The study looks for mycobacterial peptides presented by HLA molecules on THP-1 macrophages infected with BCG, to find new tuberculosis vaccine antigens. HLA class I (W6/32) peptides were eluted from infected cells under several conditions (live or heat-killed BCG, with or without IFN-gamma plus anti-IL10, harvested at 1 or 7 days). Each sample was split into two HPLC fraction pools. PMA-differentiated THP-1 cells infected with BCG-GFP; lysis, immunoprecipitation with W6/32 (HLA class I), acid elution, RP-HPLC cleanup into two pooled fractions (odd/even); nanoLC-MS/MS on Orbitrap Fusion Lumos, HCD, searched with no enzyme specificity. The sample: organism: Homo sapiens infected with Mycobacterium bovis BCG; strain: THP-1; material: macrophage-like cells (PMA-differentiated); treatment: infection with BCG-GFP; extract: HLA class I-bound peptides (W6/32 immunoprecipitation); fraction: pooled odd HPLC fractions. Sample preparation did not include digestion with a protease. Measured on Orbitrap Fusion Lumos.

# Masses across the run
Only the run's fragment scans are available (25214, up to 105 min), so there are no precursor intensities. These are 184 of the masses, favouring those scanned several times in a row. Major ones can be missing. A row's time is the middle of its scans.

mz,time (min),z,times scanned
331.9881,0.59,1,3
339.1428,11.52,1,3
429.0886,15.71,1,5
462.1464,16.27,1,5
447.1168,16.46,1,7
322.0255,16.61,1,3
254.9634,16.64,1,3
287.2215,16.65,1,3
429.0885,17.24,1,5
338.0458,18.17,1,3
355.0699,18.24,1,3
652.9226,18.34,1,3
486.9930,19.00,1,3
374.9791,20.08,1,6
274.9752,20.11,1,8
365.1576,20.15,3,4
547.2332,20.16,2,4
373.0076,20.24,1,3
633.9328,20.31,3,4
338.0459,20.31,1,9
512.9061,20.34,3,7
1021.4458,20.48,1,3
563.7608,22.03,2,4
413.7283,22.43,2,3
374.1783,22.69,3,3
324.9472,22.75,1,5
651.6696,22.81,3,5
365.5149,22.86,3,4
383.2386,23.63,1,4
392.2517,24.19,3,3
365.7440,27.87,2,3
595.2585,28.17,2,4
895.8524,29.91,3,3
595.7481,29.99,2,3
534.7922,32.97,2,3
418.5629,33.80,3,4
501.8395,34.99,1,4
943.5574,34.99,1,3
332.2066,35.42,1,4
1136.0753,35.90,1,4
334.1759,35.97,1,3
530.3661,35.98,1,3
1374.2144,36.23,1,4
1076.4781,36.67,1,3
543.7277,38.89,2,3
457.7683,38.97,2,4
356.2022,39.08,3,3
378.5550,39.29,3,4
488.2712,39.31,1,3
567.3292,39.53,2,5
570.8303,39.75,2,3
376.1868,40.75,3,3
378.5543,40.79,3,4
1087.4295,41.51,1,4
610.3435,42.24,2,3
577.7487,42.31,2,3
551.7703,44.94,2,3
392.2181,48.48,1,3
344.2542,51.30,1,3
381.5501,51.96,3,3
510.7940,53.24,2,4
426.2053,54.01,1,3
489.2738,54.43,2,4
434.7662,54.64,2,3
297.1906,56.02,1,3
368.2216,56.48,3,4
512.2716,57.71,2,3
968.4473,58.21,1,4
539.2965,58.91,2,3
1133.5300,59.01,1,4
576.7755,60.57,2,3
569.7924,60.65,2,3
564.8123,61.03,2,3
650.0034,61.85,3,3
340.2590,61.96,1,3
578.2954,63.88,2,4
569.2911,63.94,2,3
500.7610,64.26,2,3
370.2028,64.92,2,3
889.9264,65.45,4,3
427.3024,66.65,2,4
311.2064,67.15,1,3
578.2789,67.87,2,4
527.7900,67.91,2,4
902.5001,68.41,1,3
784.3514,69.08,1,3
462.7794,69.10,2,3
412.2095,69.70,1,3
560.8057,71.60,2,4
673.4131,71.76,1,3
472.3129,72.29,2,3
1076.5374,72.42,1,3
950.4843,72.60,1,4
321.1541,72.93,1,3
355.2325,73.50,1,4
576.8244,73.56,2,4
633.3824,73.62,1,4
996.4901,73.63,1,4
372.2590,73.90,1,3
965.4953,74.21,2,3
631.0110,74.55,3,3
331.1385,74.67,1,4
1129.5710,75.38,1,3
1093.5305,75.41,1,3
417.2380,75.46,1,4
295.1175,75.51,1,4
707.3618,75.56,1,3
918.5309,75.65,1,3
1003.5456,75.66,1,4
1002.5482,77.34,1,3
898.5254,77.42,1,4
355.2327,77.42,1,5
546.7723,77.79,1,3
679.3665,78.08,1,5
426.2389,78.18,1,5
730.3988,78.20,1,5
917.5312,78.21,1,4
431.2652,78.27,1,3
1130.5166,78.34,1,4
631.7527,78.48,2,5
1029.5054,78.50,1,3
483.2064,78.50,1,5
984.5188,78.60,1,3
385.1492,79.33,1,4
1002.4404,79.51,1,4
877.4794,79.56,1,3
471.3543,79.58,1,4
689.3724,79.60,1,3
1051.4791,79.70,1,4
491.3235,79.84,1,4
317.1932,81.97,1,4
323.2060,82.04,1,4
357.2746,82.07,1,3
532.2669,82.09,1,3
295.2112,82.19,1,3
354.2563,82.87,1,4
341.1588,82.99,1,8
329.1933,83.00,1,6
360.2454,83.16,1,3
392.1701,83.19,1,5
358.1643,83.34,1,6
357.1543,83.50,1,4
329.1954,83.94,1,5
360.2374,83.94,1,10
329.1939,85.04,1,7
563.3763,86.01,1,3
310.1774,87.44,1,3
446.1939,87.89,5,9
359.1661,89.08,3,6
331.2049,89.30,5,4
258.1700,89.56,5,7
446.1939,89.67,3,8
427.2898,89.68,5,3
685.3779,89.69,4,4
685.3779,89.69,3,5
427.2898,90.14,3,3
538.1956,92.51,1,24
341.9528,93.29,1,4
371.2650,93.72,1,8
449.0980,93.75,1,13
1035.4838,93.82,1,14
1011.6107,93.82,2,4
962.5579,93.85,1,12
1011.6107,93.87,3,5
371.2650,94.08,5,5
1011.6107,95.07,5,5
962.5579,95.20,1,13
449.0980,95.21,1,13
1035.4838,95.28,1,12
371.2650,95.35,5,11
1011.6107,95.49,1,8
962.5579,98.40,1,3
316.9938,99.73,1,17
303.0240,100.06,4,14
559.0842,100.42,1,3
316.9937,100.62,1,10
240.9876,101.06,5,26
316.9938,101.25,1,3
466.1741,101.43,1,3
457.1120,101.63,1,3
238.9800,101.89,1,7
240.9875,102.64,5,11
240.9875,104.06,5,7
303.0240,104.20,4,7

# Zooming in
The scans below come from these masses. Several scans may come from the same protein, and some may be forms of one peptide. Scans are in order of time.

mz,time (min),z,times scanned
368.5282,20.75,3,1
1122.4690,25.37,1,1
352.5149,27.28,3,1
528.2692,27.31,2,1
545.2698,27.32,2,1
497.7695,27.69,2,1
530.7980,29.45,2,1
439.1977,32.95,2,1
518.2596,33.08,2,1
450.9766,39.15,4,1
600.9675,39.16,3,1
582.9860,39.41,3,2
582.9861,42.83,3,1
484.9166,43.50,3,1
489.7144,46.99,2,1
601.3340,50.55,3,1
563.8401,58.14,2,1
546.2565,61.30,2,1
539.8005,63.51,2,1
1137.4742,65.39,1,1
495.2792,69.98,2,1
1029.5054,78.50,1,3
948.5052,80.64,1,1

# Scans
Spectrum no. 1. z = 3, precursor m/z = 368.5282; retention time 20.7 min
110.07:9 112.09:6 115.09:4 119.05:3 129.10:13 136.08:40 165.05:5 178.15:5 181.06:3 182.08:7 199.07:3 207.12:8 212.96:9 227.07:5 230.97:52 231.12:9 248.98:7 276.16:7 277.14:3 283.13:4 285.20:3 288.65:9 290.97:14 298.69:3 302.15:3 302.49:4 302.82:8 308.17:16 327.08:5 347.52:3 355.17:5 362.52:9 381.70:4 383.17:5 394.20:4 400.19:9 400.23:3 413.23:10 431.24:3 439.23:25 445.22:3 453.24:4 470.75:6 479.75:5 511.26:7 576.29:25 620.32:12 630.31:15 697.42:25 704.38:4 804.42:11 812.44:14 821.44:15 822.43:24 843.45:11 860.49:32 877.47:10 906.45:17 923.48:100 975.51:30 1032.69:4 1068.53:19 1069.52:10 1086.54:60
Leading candidate: QDRKHRTY [firm, 99%]
Source protein: Diphosphoinositol polyphosphate phosphohydrolase 2 (NUDT4, Q9NZJ9, Homo sapiens) (or a close relative)
Peak labels: 182.08 y1 | 283.13 y2 | 439.23 y3 | 576.29 y4 | 288.65 y4++ | 704.38 y5 | 860.49 y6 | 975.51 y7 | 400.19 b3 | 821.44 b6 | 843.45 y6-NH3 | 479.75 y7-NH3++ | 227.07 b2-NH3 | 383.17 b3-NH3 | 511.26 b4-NH3 | 804.42 b6-NH3 | 453.24 b7-NH3++ | 362.52 precursor-H2O+++ | 400.23 int(DRK) | 110.07 immonium H | 112.09 immonium R-NH3 | 136.08 immonium Y

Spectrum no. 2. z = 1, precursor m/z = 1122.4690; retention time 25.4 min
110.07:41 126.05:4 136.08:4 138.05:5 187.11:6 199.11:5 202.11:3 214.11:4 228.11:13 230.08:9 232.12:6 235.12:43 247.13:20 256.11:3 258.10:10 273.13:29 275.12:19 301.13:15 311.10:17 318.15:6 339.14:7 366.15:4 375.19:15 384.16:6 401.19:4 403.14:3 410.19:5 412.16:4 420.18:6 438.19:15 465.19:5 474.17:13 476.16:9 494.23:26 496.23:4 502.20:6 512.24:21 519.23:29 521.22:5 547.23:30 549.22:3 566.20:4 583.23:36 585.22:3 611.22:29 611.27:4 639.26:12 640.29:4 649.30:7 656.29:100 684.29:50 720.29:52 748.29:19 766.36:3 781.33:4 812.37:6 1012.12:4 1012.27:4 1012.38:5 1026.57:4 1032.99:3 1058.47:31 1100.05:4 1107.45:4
Leading candidate: YM(+15.99)YHHPTSA [firm, 99%]
Source protein: Plexin domain-containing protein 2 (PLXDC2, Q6UX71, Homo sapiens)
Peak labels: 375.19 y4 | 512.24 y5 | 649.30 y6 | 812.37 y7 | 311.10 b2 | 474.17 b3 | 611.22 b4 | 748.29 b5 | 494.23 y5-H2O | 547.23 b4-CH4SO | 684.29 b5-CH4SO | 583.23 a4 | 720.29 a5 | 1058.47 precursor-CH4SO | 438.19 int(YHH) | 585.22 int(M(+15.99)YHH) | 110.07 immonium H | 136.08 immonium Y

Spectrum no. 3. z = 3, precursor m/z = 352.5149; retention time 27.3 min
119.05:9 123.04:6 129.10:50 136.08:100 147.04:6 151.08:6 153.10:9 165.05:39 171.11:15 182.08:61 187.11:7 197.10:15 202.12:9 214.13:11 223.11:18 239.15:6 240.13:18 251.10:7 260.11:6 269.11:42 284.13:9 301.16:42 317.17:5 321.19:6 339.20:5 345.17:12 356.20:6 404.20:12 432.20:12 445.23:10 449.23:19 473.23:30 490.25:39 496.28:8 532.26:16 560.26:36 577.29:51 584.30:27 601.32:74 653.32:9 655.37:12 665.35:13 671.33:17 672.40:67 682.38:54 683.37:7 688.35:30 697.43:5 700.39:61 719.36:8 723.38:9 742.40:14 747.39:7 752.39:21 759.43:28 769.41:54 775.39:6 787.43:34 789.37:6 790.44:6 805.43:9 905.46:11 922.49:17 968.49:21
Leading candidate: SGRMQKVSY [firm, 99%]
Source protein: Signal peptide peptidase-like 3 (SPPL3, Q8TCT6, Homo sapiens)
Peak labels: 182.08 y1 | 269.11 y2 | 496.28 y4 | 968.49 y8 | 301.16 b3 | 151.08 b3++ | 432.20 b4 | 560.26 b5 | 688.35 b6 | 787.43 b7 | 251.10 y2-H2O | 284.13 b3-NH3 | 671.33 b6-NH3 | 769.41 b7-H2O | 404.20 a4 | 532.26 a5 | 759.43 a7 | 345.17 int(GRM) | 473.23 int(GRMQ) | 136.08 immonium Y

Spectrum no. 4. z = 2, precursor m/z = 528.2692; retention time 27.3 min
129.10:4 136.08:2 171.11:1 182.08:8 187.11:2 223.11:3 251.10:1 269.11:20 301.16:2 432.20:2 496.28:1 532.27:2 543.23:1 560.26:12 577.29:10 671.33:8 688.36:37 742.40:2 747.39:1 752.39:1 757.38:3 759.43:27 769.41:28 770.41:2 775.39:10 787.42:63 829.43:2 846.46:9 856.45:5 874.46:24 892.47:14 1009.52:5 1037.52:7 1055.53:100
Same neutral mass as scan 3, in a different charge state and at about the same time. Shared peaks include scan 3's b3, b4, b5, b6, b7, y1, y2 and y4.
Leading candidate: SGRMQKVSY [firm, 99%]
Source protein: Signal peptide peptidase-like 3 (SPPL3, Q8TCT6, Homo sapiens)
Peak labels: 182.08 y1 | 269.11 y2 | 496.28 y4 | 301.16 b3 | 432.20 b4 | 560.26 b5 | 688.36 b6 | 787.42 b7 | 874.46 b8 | 251.10 y2-H2O | 543.23 b5-NH3 | 671.33 b6-NH3 | 769.41 b7-H2O | 856.45 b8-H2O | 532.27 a5 | 759.43 a7 | 846.46 a8 | 1055.53 precursor | 187.11 int(VS) | 136.08 immonium Y

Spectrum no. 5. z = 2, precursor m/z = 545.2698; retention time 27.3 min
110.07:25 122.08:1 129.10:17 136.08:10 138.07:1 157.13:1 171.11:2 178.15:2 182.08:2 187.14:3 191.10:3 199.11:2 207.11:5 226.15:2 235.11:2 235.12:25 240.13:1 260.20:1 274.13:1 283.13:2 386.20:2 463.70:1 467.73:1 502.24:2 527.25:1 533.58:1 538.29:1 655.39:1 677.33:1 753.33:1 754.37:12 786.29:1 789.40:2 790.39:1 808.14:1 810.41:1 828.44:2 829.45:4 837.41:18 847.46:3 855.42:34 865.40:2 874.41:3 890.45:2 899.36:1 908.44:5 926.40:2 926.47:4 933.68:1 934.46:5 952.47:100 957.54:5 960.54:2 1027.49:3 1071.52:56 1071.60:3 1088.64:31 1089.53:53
Leading candidate: HPTSERVTY [firm, 99%]
Source protein: Serine/threonine-protein kinase WNK2 (WNK2, Q9Y3S1, Homo sapiens)
Peak labels: 182.08 y1 | 283.13 y2 | 538.29 y4 | 754.37 y6 | 855.42 y7 | 952.47 y8 | 235.12 b2 | 837.41 y7-H2O | 934.46 y8-H2O | 467.73 y8-H2O++ | 789.40 b7-H2O | 790.39 b7-NH3 | 890.45 b8-H2O | 1089.53 precursor | 171.11 int(PT-CO) | 199.11 int(PT) | 110.07 immonium H | 136.08 immonium Y

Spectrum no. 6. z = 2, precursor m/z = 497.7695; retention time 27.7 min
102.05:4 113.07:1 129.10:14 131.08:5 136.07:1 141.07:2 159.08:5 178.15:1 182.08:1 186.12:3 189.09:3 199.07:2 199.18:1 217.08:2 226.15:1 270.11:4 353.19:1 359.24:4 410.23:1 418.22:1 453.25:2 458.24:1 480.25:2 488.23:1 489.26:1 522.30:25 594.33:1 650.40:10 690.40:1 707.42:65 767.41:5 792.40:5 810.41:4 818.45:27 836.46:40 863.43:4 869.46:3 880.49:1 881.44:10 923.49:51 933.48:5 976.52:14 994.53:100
Leading candidate: ASEGKYRAL [firm, 99%]
Source protein: Pseudouridylate synthase 7 homolog (PUS7, Q96PZ0, Homo sapiens)
Peak labels: 359.24 y3 | 522.30 y4 | 650.40 y5 | 707.42 y6 | 836.46 y7 | 923.49 y8 | 159.08 b2 | 792.40 b7 | 863.43 b8 | 690.40 y6-NH3 | 818.45 y7-H2O | 453.25 y8-H2O++ | 141.07 b2-H2O | 270.11 b3-H2O | 131.08 a2 | 994.53 precursor | 186.12 int(GK) | 189.09 int(SE-CO) | 199.07 int(SE-H2O) | 217.08 int(SE) | 102.05 immonium E | 136.07 immonium Y

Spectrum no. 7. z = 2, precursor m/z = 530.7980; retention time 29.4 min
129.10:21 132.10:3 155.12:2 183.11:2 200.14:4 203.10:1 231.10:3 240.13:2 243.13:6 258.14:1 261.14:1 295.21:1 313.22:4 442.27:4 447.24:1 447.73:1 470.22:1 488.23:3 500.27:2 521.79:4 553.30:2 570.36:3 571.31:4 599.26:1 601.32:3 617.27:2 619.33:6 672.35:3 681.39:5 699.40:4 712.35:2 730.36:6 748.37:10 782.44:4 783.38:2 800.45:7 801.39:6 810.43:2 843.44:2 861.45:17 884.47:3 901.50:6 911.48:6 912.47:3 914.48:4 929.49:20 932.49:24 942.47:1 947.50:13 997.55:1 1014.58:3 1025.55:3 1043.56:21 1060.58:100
Leading candidate: KAIEKETEL [firm, 99%]
Source protein: Tax1-binding protein 1 (TAX1BP1, Q86VP1, Homo sapiens)
Peak labels: 132.10 y1 | 261.14 y2 | 619.33 y5 | 748.37 y6 | 861.45 y7 | 932.49 y8 | 200.14 b2 | 313.22 b3 | 442.27 b4 | 570.36 b5 | 699.40 b6 | 800.45 b7 | 929.49 b8 | 243.13 y2-H2O | 601.32 y5-H2O | 730.36 y6-H2O | 843.44 y7-H2O | 914.48 y8-H2O | 183.11 b2-NH3 | 295.21 b3-H2O | 681.39 b6-H2O | 782.44 b7-H2O | 911.48 b8-H2O | 912.47 b8-NH3 | 901.50 a8 | 521.79 precursor-H2O++ | 1060.58 precursor | 203.10 int(ET-CO) | 231.10 int(ET) | 240.13 int(EK-H2O) | 258.14 int(EK) | 488.23 int(EKET) | 500.27 int(IEKE)

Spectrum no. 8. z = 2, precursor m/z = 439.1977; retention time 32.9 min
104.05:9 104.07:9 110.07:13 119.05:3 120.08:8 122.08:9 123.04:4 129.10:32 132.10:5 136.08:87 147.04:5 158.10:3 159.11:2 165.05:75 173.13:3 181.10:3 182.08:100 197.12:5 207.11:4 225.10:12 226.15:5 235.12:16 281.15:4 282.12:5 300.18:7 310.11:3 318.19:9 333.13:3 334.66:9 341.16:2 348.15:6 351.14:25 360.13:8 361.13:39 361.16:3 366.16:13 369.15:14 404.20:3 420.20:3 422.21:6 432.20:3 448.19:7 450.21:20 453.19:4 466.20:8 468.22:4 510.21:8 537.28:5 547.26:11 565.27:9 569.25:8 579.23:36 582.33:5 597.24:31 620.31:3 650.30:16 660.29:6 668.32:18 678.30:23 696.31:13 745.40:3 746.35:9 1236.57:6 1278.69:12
Leading candidate: MPHSGSVY [firm, 99%]
Source protein: Nuclear receptor subfamily 4 group A member 2 (NR4A2, P43354, Homo sapiens)
Peak labels: 182.08 y1 | 281.15 y2 | 746.35 y7 | 366.16 b3 | 453.19 b4 | 510.21 b5 | 597.24 b6 | 696.31 b7 | 348.15 b3-H2O | 579.23 b6-H2O | 678.30 b7-H2O | 569.25 a6 | 668.32 a7 | 225.10 int(HS) | 235.12 int(PH) | 282.12 int(HSG) | 369.15 int(HSGS) | 466.20 int(PHSGS) | 565.27 int(PHSGSV) | 104.05 immonium M | 110.07 immonium H | 136.08 immonium Y

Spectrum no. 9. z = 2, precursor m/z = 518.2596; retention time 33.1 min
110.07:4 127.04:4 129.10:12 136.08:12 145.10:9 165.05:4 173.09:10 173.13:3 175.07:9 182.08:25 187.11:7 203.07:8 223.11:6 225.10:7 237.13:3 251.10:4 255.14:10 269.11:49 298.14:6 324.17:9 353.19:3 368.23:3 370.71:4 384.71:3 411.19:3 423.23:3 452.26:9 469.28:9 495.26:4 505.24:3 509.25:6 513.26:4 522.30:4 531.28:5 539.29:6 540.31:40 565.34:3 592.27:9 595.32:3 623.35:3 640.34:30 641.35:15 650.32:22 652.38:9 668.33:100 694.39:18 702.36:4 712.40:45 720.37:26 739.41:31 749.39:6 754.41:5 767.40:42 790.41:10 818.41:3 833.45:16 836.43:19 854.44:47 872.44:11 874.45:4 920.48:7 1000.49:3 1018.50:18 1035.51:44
Leading candidate: DSIKSHVSY [firm, 99%]
Source protein: Zinc finger protein 106 (ZNF106, Q9H2Y7, Homo sapiens)
Peak labels: 182.08 y1 | 269.11 y2 | 505.24 y4 | 592.27 y5 | 720.37 y6 | 833.45 y7 | 920.48 y8 | 203.07 b2 | 531.28 b5 | 668.33 b6 | 767.40 b7 | 251.10 y2-H2O | 702.36 y6-H2O | 298.14 b3-H2O | 513.26 b5-H2O | 650.32 b6-H2O | 749.39 b7-H2O | 836.43 b8-H2O | 175.07 a2 | 640.34 a6 | 739.41 a7 | 509.25 precursor-H2O++ | 1035.51 precursor | 187.11 int(VS) | 225.10 int(SH) | 237.13 int(HV) | 324.17 int(SHV) | 353.19 int(KSH) | 411.19 int(SHVS) | 452.26 int(KSHV) | 110.07 immonium H | 136.08 immonium Y

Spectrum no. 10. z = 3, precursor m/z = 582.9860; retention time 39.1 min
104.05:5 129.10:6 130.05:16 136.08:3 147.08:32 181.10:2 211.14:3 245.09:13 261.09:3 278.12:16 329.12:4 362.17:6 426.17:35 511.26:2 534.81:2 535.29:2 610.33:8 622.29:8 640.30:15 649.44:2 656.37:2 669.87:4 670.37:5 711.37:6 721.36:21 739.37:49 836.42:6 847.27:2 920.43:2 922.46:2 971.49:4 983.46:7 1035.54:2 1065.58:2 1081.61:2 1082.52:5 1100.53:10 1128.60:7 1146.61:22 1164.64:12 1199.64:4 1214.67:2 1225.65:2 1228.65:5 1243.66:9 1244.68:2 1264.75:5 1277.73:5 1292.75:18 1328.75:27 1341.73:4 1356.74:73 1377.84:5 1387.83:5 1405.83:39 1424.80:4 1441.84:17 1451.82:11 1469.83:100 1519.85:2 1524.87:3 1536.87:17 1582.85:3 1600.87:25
Leading candidate: KPVSKMRM(+15.99)ATPLLMQ [tentative, 50%]; KPVSKM(+15.99)RMATPLLMQ [tentative, 40%]
Same sequence; the site is what is uncertain.
Source protein: HLA class II histocompatibility antigen gamma chain (CD74, P04233, Homo sapiens)
Peak labels, taking the likeliest candidate: 147.08 y1 | 278.12 y2 | 1146.61 b10 | 1243.66 b11 | 1356.74 b12 | 1469.83 b13 | 1600.87 b14 | 130.05 y1-NH3 | 261.09 y2-NH3 | 1128.60 b10-H2O | 1225.65 b11-H2O | 1292.75 b12-CH4SO | 669.87 b12-H2O++ | 670.37 b12-NH3++ | 1405.83 b13-CH4SO | 1451.82 b13-H2O | 1536.87 b14-CH4SO | 1582.85 b14-H2O | 1328.75 a12 | 1441.84 a13 | 211.14 int(PL) | 104.05 immonium M

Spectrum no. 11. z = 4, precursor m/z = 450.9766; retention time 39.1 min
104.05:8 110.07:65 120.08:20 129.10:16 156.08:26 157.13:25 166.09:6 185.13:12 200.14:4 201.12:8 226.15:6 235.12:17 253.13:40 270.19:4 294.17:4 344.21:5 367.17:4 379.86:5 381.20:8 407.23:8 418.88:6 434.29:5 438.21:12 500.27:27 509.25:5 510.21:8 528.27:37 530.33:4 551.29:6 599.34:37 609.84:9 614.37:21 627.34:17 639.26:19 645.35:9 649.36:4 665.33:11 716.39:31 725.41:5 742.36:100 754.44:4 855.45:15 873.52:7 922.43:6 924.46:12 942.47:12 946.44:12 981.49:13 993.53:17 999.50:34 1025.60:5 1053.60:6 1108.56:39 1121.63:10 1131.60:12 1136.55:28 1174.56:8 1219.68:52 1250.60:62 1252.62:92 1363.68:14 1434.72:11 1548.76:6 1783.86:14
Leading candidate: HRSFVDLSGHNLANPH [firm, 99%]
Source protein: Calsyntenin-1 (CLSTN1, O94985, Homo sapiens)
Peak labels: 156.08 y1 | 253.13 y2 | 367.17 y3 | 438.21 y4 | 551.29 y5 | 665.33 y6 | 946.44 y9 | 1174.56 y11 | 294.17 b2 | 381.20 b3 | 528.27 b4 | 627.34 b5 | 742.36 b6 | 855.45 b7 | 942.47 b8 | 999.50 b9 | 1136.55 b10 | 1250.60 b11 | 1363.68 b12 | 1434.72 b13 | 1548.76 b14 | 235.12 y2-H2O | 924.46 b8-H2O | 981.49 b9-H2O | 500.27 a4 | 599.34 a5 | 1108.56 a10 | 157.13 int(LA-CO) | 185.13 int(LA) | 201.12 int(LS) | 110.07 immonium H | 120.08 immonium F

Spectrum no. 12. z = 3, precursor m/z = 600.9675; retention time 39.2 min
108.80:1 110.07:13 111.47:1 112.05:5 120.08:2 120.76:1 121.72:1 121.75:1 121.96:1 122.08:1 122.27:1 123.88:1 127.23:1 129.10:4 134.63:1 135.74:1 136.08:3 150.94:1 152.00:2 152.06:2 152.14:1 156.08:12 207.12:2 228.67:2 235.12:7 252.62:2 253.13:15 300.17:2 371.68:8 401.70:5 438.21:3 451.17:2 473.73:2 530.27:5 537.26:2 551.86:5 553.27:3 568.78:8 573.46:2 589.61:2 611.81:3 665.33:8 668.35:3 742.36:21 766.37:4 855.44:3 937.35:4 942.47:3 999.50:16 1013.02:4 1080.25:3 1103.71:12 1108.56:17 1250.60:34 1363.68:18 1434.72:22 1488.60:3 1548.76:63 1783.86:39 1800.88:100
Same neutral mass as scan 11, at another charge and at about the same time. The peaks in common include that scan's b11, b12, b13, b14, y1, y2, y4 and y6.
Leading candidate: HRSFVDLSGHNLANPH [firm, 99%]
Source protein: Calsyntenin-1 (CLSTN1, O94985, Homo sapiens)
Peak labels: 156.08 y1 | 253.13 y2 | 438.21 y4 | 665.33 y6 | 401.70 y7++ | 473.73 y9++ | 530.27 y10++ | 742.36 b6 | 371.68 b6++ | 855.44 b7 | 942.47 b8 | 999.50 b9 | 568.78 b10++ | 1250.60 b11 | 1363.68 b12 | 1434.72 b13 | 1548.76 b14 | 235.12 y2-H2O | 766.37 b14-NH3++ | 1800.88 precursor | 110.07 immonium H | 120.08 immonium F

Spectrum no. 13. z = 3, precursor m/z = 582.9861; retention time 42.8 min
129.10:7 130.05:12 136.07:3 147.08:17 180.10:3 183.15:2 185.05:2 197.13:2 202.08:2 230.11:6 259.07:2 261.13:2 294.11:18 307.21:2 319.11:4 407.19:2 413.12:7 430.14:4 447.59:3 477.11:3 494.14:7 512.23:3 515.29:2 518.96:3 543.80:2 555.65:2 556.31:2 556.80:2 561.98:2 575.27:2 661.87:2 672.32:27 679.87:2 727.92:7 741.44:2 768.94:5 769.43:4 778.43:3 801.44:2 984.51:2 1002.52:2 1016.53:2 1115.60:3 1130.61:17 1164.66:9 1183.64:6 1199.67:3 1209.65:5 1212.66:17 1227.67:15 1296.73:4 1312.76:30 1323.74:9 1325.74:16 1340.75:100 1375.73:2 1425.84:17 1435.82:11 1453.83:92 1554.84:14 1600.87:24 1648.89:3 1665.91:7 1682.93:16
Leading candidate: KPVSKMRMATPLLM(+15.99)Q [good, 90%]
Source protein: HLA class II histocompatibility antigen gamma chain (CD74, P04233, Homo sapiens)
Peak labels: 147.08 y1 | 294.11 y2 | 407.19 y3 | 515.29 b9++ | 1130.61 b10 | 1227.67 b11 | 1340.75 b12 | 1453.83 b13 | 1600.87 b14 | 130.05 y1-NH3 | 230.11 y2-CH4SO | 1554.84 y14-CH4SO | 307.21 b3-H2O | 556.80 b10-H2O++ | 1209.65 b11-H2O | 661.87 b12-H2O++ | 1435.82 b13-H2O | 1199.67 a11 | 1312.76 a12 | 1425.84 a13 | 197.13 int(PV) | 261.13 int(LM(+15.99))

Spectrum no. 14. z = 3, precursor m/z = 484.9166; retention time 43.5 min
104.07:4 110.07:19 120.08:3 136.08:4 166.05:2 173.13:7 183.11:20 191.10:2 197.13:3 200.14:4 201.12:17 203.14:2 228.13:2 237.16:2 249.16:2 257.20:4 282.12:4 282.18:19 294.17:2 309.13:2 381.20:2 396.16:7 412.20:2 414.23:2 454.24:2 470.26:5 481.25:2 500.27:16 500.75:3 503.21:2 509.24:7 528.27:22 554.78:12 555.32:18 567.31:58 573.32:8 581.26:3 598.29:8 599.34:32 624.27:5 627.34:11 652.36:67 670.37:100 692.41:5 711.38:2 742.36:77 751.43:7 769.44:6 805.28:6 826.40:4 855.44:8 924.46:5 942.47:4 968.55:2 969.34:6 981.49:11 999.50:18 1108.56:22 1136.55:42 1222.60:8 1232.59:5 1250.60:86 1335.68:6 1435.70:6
Relative to scan 11, this peptide measures about 348.15 Da lighter. Shared peaks include that scan's b4, b5, b6, b7, b8, b9, b10 and b11. Shifted by that mass: that scan's y5 to 203.14 (y2 here), y9 to 598.29 (y6 here), y11 to 826.40 (y8 here).
Leading candidate: HRSFVDLSGHNLA [firm, 99%]
Source protein: Calsyntenin-1 (CLSTN1, O94985, Homo sapiens)
Peak labels: 203.14 y2 | 454.24 y4 | 598.29 y6 | 711.38 y7 | 826.40 y8 | 294.17 b2 | 381.20 b3 | 191.10 b3++ | 528.27 b4 | 627.34 b5 | 742.36 b6 | 855.44 b7 | 942.47 b8 | 999.50 b9 | 1136.55 b10 | 1250.60 b11 | 581.26 y6-NH3 | 924.46 b8-H2O | 981.49 b9-H2O | 1232.59 b11-H2O | 500.27 a4 | 599.34 a5 | 1108.56 a10 | 1222.60 a11 | 282.12 int(SGH) | 309.13 int(GHN) | 396.16 int(SGHN) | 110.07 immonium H | 120.08 immonium F

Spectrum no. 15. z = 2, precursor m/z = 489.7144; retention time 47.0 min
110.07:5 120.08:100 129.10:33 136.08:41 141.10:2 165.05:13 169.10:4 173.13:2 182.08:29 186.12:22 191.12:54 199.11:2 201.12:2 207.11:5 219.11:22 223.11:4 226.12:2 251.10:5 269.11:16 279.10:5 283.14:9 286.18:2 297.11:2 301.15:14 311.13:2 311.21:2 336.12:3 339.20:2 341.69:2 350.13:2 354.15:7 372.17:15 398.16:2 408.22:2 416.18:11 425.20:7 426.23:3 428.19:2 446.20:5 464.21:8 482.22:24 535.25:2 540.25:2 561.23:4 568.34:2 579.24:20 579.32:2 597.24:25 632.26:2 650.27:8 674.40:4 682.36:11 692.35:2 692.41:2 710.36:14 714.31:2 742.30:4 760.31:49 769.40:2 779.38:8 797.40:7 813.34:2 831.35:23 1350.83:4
Leading candidate: FAYDGKDY [firm, 99%]
Source protein: HLA class I histocompatibility antigen, alpha chain E (HLA-E, P13747, Homo sapiens)
Peak labels: 182.08 y1 | 297.11 y2 | 425.20 y3 | 482.22 y4 | 597.24 y5 | 760.31 y6 | 831.35 y7 | 416.18 y7++ | 219.11 b2 | 279.10 y2-H2O | 464.21 y4-H2O | 579.24 y5-H2O | 742.30 y6-H2O | 813.34 y7-H2O | 191.12 a2 | 186.12 int(GK) | 301.15 int(DGK) | 336.12 int(YDG) | 350.13 int(AYD) | 120.08 immonium F | 136.08 immonium Y

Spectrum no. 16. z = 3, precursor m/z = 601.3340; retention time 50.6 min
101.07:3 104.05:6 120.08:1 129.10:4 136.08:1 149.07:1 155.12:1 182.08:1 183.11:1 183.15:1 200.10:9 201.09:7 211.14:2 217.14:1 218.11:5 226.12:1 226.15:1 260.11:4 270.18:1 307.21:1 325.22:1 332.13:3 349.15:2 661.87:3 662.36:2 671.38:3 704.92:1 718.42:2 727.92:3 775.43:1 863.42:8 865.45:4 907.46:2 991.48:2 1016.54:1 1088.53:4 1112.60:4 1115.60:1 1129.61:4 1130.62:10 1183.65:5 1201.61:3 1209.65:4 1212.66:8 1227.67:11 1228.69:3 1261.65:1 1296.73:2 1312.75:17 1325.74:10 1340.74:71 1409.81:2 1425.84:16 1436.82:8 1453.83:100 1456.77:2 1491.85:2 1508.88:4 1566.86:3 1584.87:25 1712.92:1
Compared with scan 13, the neutral mass is about 55.04 Da heavier. Shared peaks include scan 13's b10, b11, b12 and b13. Moved by the same mass: that scan's y2 to 349.15 (y3 here).
Leading candidate: KPVSKMRMATPLLMQA [firm, 99%]
Source protein: HLA class II histocompatibility antigen gamma chain (CD74, P04233, Homo sapiens)
Peak labels: 218.11 y2 | 349.15 y3 | 226.15 b2 | 325.22 b3 | 671.38 b6 | 1130.62 b10 | 1227.67 b11 | 1340.74 b12 | 1453.83 b13 | 1584.87 b14 | 1712.92 b15 | 200.10 y2-H2O | 201.09 y2-NH3 | 332.13 y3-NH3 | 307.21 b3-H2O | 1112.60 b10-H2O | 1209.65 b11-H2O | 661.87 b12-H2O++ | 662.36 b12-NH3++ | 1436.82 b13-NH3 | 718.42 b13-H2O++ | 1566.86 b14-H2O | 1312.75 a12 | 1425.84 a13 | 260.11 int(MQ) | 101.07 immonium Q | 104.05 immonium M
Further peaks fit a co-eluting peptide: LPQPERDAIY [z=2] - 182.08 y1 | 211.14 b2 | 863.42 y7 | 907.46 b8 | 991.48 y8 | 1088.53 y9

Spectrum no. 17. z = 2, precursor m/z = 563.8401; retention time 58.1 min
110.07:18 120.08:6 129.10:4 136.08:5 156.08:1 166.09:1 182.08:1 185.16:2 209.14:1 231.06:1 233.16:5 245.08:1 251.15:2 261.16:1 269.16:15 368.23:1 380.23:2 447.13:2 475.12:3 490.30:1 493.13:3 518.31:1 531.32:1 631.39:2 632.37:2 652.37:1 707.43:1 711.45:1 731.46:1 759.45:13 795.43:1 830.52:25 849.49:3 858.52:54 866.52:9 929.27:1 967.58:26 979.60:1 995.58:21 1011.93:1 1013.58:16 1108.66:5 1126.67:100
Leading candidate: FLTRLQVHL [firm, 99%]
Source protein: Dual E2 ubiquitin-conjugating enzyme/E3 ubiquitin-protein ligase BIRC6 (BIRC6, Q9NR09, Homo sapiens)
Peak labels: 269.16 y2 | 368.23 y3 | 866.52 y7 | 979.60 y8 | 490.30 y8++ | 261.16 b2 | 518.31 b4 | 631.39 b5 | 759.45 b6 | 380.23 b6++ | 858.52 b7 | 995.58 b8 | 251.15 y2-H2O | 849.49 y7-NH3 | 233.16 a2 | 731.46 a6 | 830.52 a7 | 967.58 a8 | 1126.67 precursor | 110.07 immonium H | 120.08 immonium F

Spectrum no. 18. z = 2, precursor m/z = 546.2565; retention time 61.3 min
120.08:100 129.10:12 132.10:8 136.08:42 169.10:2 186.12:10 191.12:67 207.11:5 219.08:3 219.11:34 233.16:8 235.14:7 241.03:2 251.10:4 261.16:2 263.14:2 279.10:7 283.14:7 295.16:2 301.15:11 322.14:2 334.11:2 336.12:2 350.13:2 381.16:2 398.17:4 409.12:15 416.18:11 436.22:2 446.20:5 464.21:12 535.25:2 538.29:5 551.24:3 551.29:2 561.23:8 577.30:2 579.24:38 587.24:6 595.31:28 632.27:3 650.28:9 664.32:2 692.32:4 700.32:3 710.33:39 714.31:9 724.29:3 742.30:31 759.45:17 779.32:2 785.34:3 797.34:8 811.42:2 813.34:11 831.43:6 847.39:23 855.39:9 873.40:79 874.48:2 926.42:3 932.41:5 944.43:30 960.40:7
Compared with scan 15, the neutral mass is about 113.08 Da heavier. Shared peaks include that scan's b2. Shifted by that mass: scan 15's y1 to 295.16 (y2 here), y3 to 538.29 (y4 here), y4 to 595.31 (y5 here), y5 to 710.33 (y6 here), y6 to 873.40 (y7 here).
Leading candidate: FAYDGKDYL [firm, 99%]
Source protein: HLA class I histocompatibility antigen, alpha chain E (HLA-E, P13747, Homo sapiens)
Peak labels: 132.10 y1 | 295.16 y2 | 538.29 y4 | 595.31 y5 | 710.33 y6 | 873.40 y7 | 944.43 y8 | 219.11 b2 | 797.34 b7 | 577.30 y5-H2O | 692.32 y6-H2O | 855.39 y7-H2O | 926.42 y8-H2O | 464.21 y8-NH3++ | 191.12 a2 | 186.12 int(GK) | 251.10 int(YD-CO) | 279.10 int(YD) | 301.15 int(DGK) | 336.12 int(YDG) | 350.13 int(AYD) | 416.18 int(DGKD) | 120.08 immonium F | 136.08 immonium Y

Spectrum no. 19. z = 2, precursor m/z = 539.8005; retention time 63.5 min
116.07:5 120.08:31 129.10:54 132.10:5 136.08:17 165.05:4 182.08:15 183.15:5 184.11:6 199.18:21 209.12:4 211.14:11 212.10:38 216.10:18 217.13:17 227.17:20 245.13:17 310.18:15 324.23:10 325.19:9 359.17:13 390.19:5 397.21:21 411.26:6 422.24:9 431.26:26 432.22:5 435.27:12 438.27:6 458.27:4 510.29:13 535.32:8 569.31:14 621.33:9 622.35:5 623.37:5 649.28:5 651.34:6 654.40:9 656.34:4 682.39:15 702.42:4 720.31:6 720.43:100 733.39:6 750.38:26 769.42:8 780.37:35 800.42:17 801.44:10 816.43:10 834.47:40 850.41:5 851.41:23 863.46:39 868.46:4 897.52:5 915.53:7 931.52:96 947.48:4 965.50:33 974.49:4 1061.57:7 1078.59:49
Leading candidate: FPNPLISKY [firm, 99%]
Source protein: GON-4-like protein (GON4L, Q3T8J9, Homo sapiens)
Peak labels: 182.08 y1 | 310.18 y2 | 397.21 y3 | 510.29 y4 | 623.37 y5 | 720.43 y6 | 834.47 y7 | 931.52 y8 | 245.13 b2 | 359.17 b3 | 569.31 b5 | 682.39 b6 | 769.42 b7 | 897.52 b8 | 702.42 y6-H2O | 217.13 a2 | 654.40 a6 | 1078.59 precursor | 183.15 int(PL-CO) | 184.11 int(PN-CO) | 199.18 int(LI-CO) | 211.14 int(PL) | 212.10 int(PN) | 227.17 int(LI) | 324.23 int(PLI) | 325.19 int(NPL) | 411.26 int(PLIS) | 422.24 int(PNPL) | 438.27 int(NPLI) | 535.32 int(PNPLI) | 622.35 int(PNPLIS) | 120.08 immonium F | 136.08 immonium Y

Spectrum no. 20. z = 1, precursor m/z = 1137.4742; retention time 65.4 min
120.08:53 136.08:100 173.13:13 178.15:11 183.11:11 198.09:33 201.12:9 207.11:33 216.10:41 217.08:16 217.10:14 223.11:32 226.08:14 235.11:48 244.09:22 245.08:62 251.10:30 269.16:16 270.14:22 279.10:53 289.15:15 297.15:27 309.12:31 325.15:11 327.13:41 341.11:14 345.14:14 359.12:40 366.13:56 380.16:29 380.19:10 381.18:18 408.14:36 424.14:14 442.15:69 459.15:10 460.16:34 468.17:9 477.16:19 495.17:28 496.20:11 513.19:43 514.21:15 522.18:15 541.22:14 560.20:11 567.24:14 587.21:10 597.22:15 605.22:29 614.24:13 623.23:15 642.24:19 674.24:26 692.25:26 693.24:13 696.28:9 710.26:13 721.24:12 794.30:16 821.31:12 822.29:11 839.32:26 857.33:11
Leading candidate: FSYDENTVY [firm, 99%]
Source protein: WD repeat-containing protein 91 (WDR91, A4D1P6, Homo sapiens)
Peak labels: 235.11 b2 | 513.19 b4 | 642.24 b5 | 857.33 b7 | 839.32 b7-H2O | 207.11 a2 | 614.24 a5 | 327.13 int(ENT-H2O) | 341.11 int(DEN-H2O) | 345.14 int(ENT) | 359.12 int(DEN) | 366.13 int(SYD) | 408.14 int(YDE) | 460.16 int(DENT) | 495.17 int(SYDE) | 522.18 int(YDEN) | 120.08 immonium F | 136.08 immonium Y

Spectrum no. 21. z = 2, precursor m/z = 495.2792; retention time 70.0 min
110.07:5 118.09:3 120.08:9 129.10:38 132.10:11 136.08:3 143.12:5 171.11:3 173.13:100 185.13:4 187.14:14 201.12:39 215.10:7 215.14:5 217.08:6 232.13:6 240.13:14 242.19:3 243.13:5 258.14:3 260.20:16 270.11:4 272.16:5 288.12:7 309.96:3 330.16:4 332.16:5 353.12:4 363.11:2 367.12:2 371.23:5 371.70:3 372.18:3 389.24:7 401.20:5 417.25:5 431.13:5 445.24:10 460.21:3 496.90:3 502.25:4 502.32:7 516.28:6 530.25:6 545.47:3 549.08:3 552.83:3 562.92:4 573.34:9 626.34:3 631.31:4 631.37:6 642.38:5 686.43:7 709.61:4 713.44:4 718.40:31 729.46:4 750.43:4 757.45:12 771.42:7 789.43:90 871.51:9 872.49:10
Leading candidate: SLASELEKL [firm, 98%]
Source protein: Leucine zipper protein 1 (LUZP1, Q86V48, Homo sapiens)
Peak labels: 132.10 y1 | 260.20 y2 | 389.24 y3 | 502.32 y4 | 631.37 y5 | 718.40 y6 | 789.43 y7 | 201.12 b2 | 272.16 b3 | 242.19 y2-H2O | 371.23 y3-H2O | 771.42 y7-H2O | 173.13 a2 | 185.13 int(LA) | 215.14 int(EL-CO) | 217.08 int(SE) | 240.13 int(EK-H2O) | 243.13 int(EL) | 258.14 int(EK) | 270.11 int(ASE-H2O) | 288.12 int(ASE) | 330.16 int(SEL) | 372.18 int(ELE) | 401.20 int(LASE)

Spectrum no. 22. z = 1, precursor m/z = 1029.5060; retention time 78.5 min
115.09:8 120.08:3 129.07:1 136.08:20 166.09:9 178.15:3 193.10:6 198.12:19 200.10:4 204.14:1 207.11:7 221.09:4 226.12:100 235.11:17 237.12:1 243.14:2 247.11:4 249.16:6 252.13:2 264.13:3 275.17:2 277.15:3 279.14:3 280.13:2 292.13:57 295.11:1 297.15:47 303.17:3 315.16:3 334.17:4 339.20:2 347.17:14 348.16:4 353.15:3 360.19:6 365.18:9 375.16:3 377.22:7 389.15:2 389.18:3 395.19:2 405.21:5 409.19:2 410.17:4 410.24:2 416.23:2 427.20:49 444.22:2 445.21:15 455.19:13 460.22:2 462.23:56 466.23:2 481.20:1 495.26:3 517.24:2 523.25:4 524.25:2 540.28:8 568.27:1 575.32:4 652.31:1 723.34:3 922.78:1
Leading candidate: YAGYIPQAF [firm, 99%]
Source protein: RNA-binding protein 47 (RBM47, A0AV96, Homo sapiens)
Peak labels: 166.09 y1 | 237.12 y2 | 365.18 y3 | 462.23 y4 | 575.32 y5 | 235.11 b2 | 292.13 b3 | 455.19 b4 | 568.27 b5 | 347.17 y3-H2O | 444.22 y4-H2O | 445.21 y4-NH3 | 207.11 a2 | 264.13 a3 | 427.20 a4 | 540.28 a5 | 297.15 int(PQA) | 334.17 int(GYI) | 339.20 int(IPQ) | 405.21 int(AGYI) | 410.24 int(IPQA) | 120.08 immonium F | 136.08 immonium Y

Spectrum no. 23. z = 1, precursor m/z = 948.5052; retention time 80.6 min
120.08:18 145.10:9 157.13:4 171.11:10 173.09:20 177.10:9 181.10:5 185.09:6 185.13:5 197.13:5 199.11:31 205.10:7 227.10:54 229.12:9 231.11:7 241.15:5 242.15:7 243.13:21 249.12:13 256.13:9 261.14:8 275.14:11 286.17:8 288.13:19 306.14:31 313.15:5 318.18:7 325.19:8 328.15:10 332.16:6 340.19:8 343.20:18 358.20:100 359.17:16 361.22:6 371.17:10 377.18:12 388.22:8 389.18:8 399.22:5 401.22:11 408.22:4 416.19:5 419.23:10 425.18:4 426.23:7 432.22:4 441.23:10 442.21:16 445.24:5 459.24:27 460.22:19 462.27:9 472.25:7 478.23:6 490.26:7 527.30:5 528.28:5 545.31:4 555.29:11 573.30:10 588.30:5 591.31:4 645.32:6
Leading candidate: TAIGFTPEL [firm, 99%]
Source protein: Popeye domain-containing protein 1 (POPDC1, Q8NE79, Homo sapiens)
Peak labels: 261.14 y2 | 358.20 y3 | 459.24 y4 | 173.09 b2 | 286.17 b3 | 343.20 b4 | 490.26 b5 | 591.31 b6 | 243.13 y2-H2O | 340.19 y3-H2O | 441.23 y4-H2O | 588.30 y5-H2O | 645.32 y6-H2O | 325.19 b4-H2O | 472.25 b5-H2O | 573.30 b6-H2O | 145.10 a2 | 462.27 a5 | 242.15 int(AIG) | 288.13 int(GFT-H2O) | 306.14 int(GFT) | 318.18 int(IGF) | 328.15 int(TPE) | 419.23 int(IGFT) | 120.08 immonium F

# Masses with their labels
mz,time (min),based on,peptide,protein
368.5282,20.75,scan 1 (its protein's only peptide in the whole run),QDRKHRTY,NUDT4 (or a close relative) (rests on one peptide)
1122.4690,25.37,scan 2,YM(+15.99)YHHPTSA,PLXDC2
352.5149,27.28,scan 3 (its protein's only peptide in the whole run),SGRMQKVSY,SPPL3 (rests on one peptide)
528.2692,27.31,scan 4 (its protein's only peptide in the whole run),SGRMQKVSY,SPPL3 (rests on one peptide)
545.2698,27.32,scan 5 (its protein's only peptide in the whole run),HPTSERVTY,WNK2 (rests on one peptide)
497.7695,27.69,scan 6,ASEGKYRAL,PUS7
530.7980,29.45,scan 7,KAIEKETEL,TAX1BP1
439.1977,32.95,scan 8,MPHSGSVY,NR4A2
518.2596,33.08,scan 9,DSIKSHVSY,ZNF106
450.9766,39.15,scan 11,HRSFVDLSGHNLANPH,CLSTN1
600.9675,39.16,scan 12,HRSFVDLSGHNLANPH,CLSTN1
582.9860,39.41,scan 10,KPVSKMRM(+15.99)ATPLLMQ (site uncertain),CD74
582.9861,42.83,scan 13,KPVSKMRMATPLLM(+15.99)Q,CD74
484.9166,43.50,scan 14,HRSFVDLSGHNLA,CLSTN1
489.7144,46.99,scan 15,FAYDGKDY,HLA-E
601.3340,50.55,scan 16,KPVSKMRMATPLLMQA,CD74
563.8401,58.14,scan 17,FLTRLQVHL,BIRC6
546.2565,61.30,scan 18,FAYDGKDYL,HLA-E
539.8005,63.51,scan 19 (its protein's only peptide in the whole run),FPNPLISKY,GON4L (rests on one peptide)
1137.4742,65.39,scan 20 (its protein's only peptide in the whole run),FSYDENTVY,WDR91 (rests on one peptide)
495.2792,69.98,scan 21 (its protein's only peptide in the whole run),SLASELEKL,LUZP1 (rests on one peptide)
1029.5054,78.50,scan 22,YAGYIPQAF,RBM47
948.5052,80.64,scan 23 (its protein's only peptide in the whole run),TAIGFTPEL,POPDC1 (rests on one peptide)

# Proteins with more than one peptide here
- Scans 10, 13 and 16: 2 peptides of HLA class II histocompatibility antigen gamma chain (CD74, P04233, Homo sapiens). These scans cover residues 102-117 of its 296 residues.
- Scans 11, 12 and 14: 2 peptides of Calsyntenin-1 (CLSTN1, O94985, Homo sapiens). These scans cover residues 836-851 of its 981 residues.
- Scans 15 and 18: 2 peptides of HLA class I histocompatibility antigen, alpha chain E (HLA-E, P13747, Homo sapiens). These scans cover residues 137-145 of its 358 residues.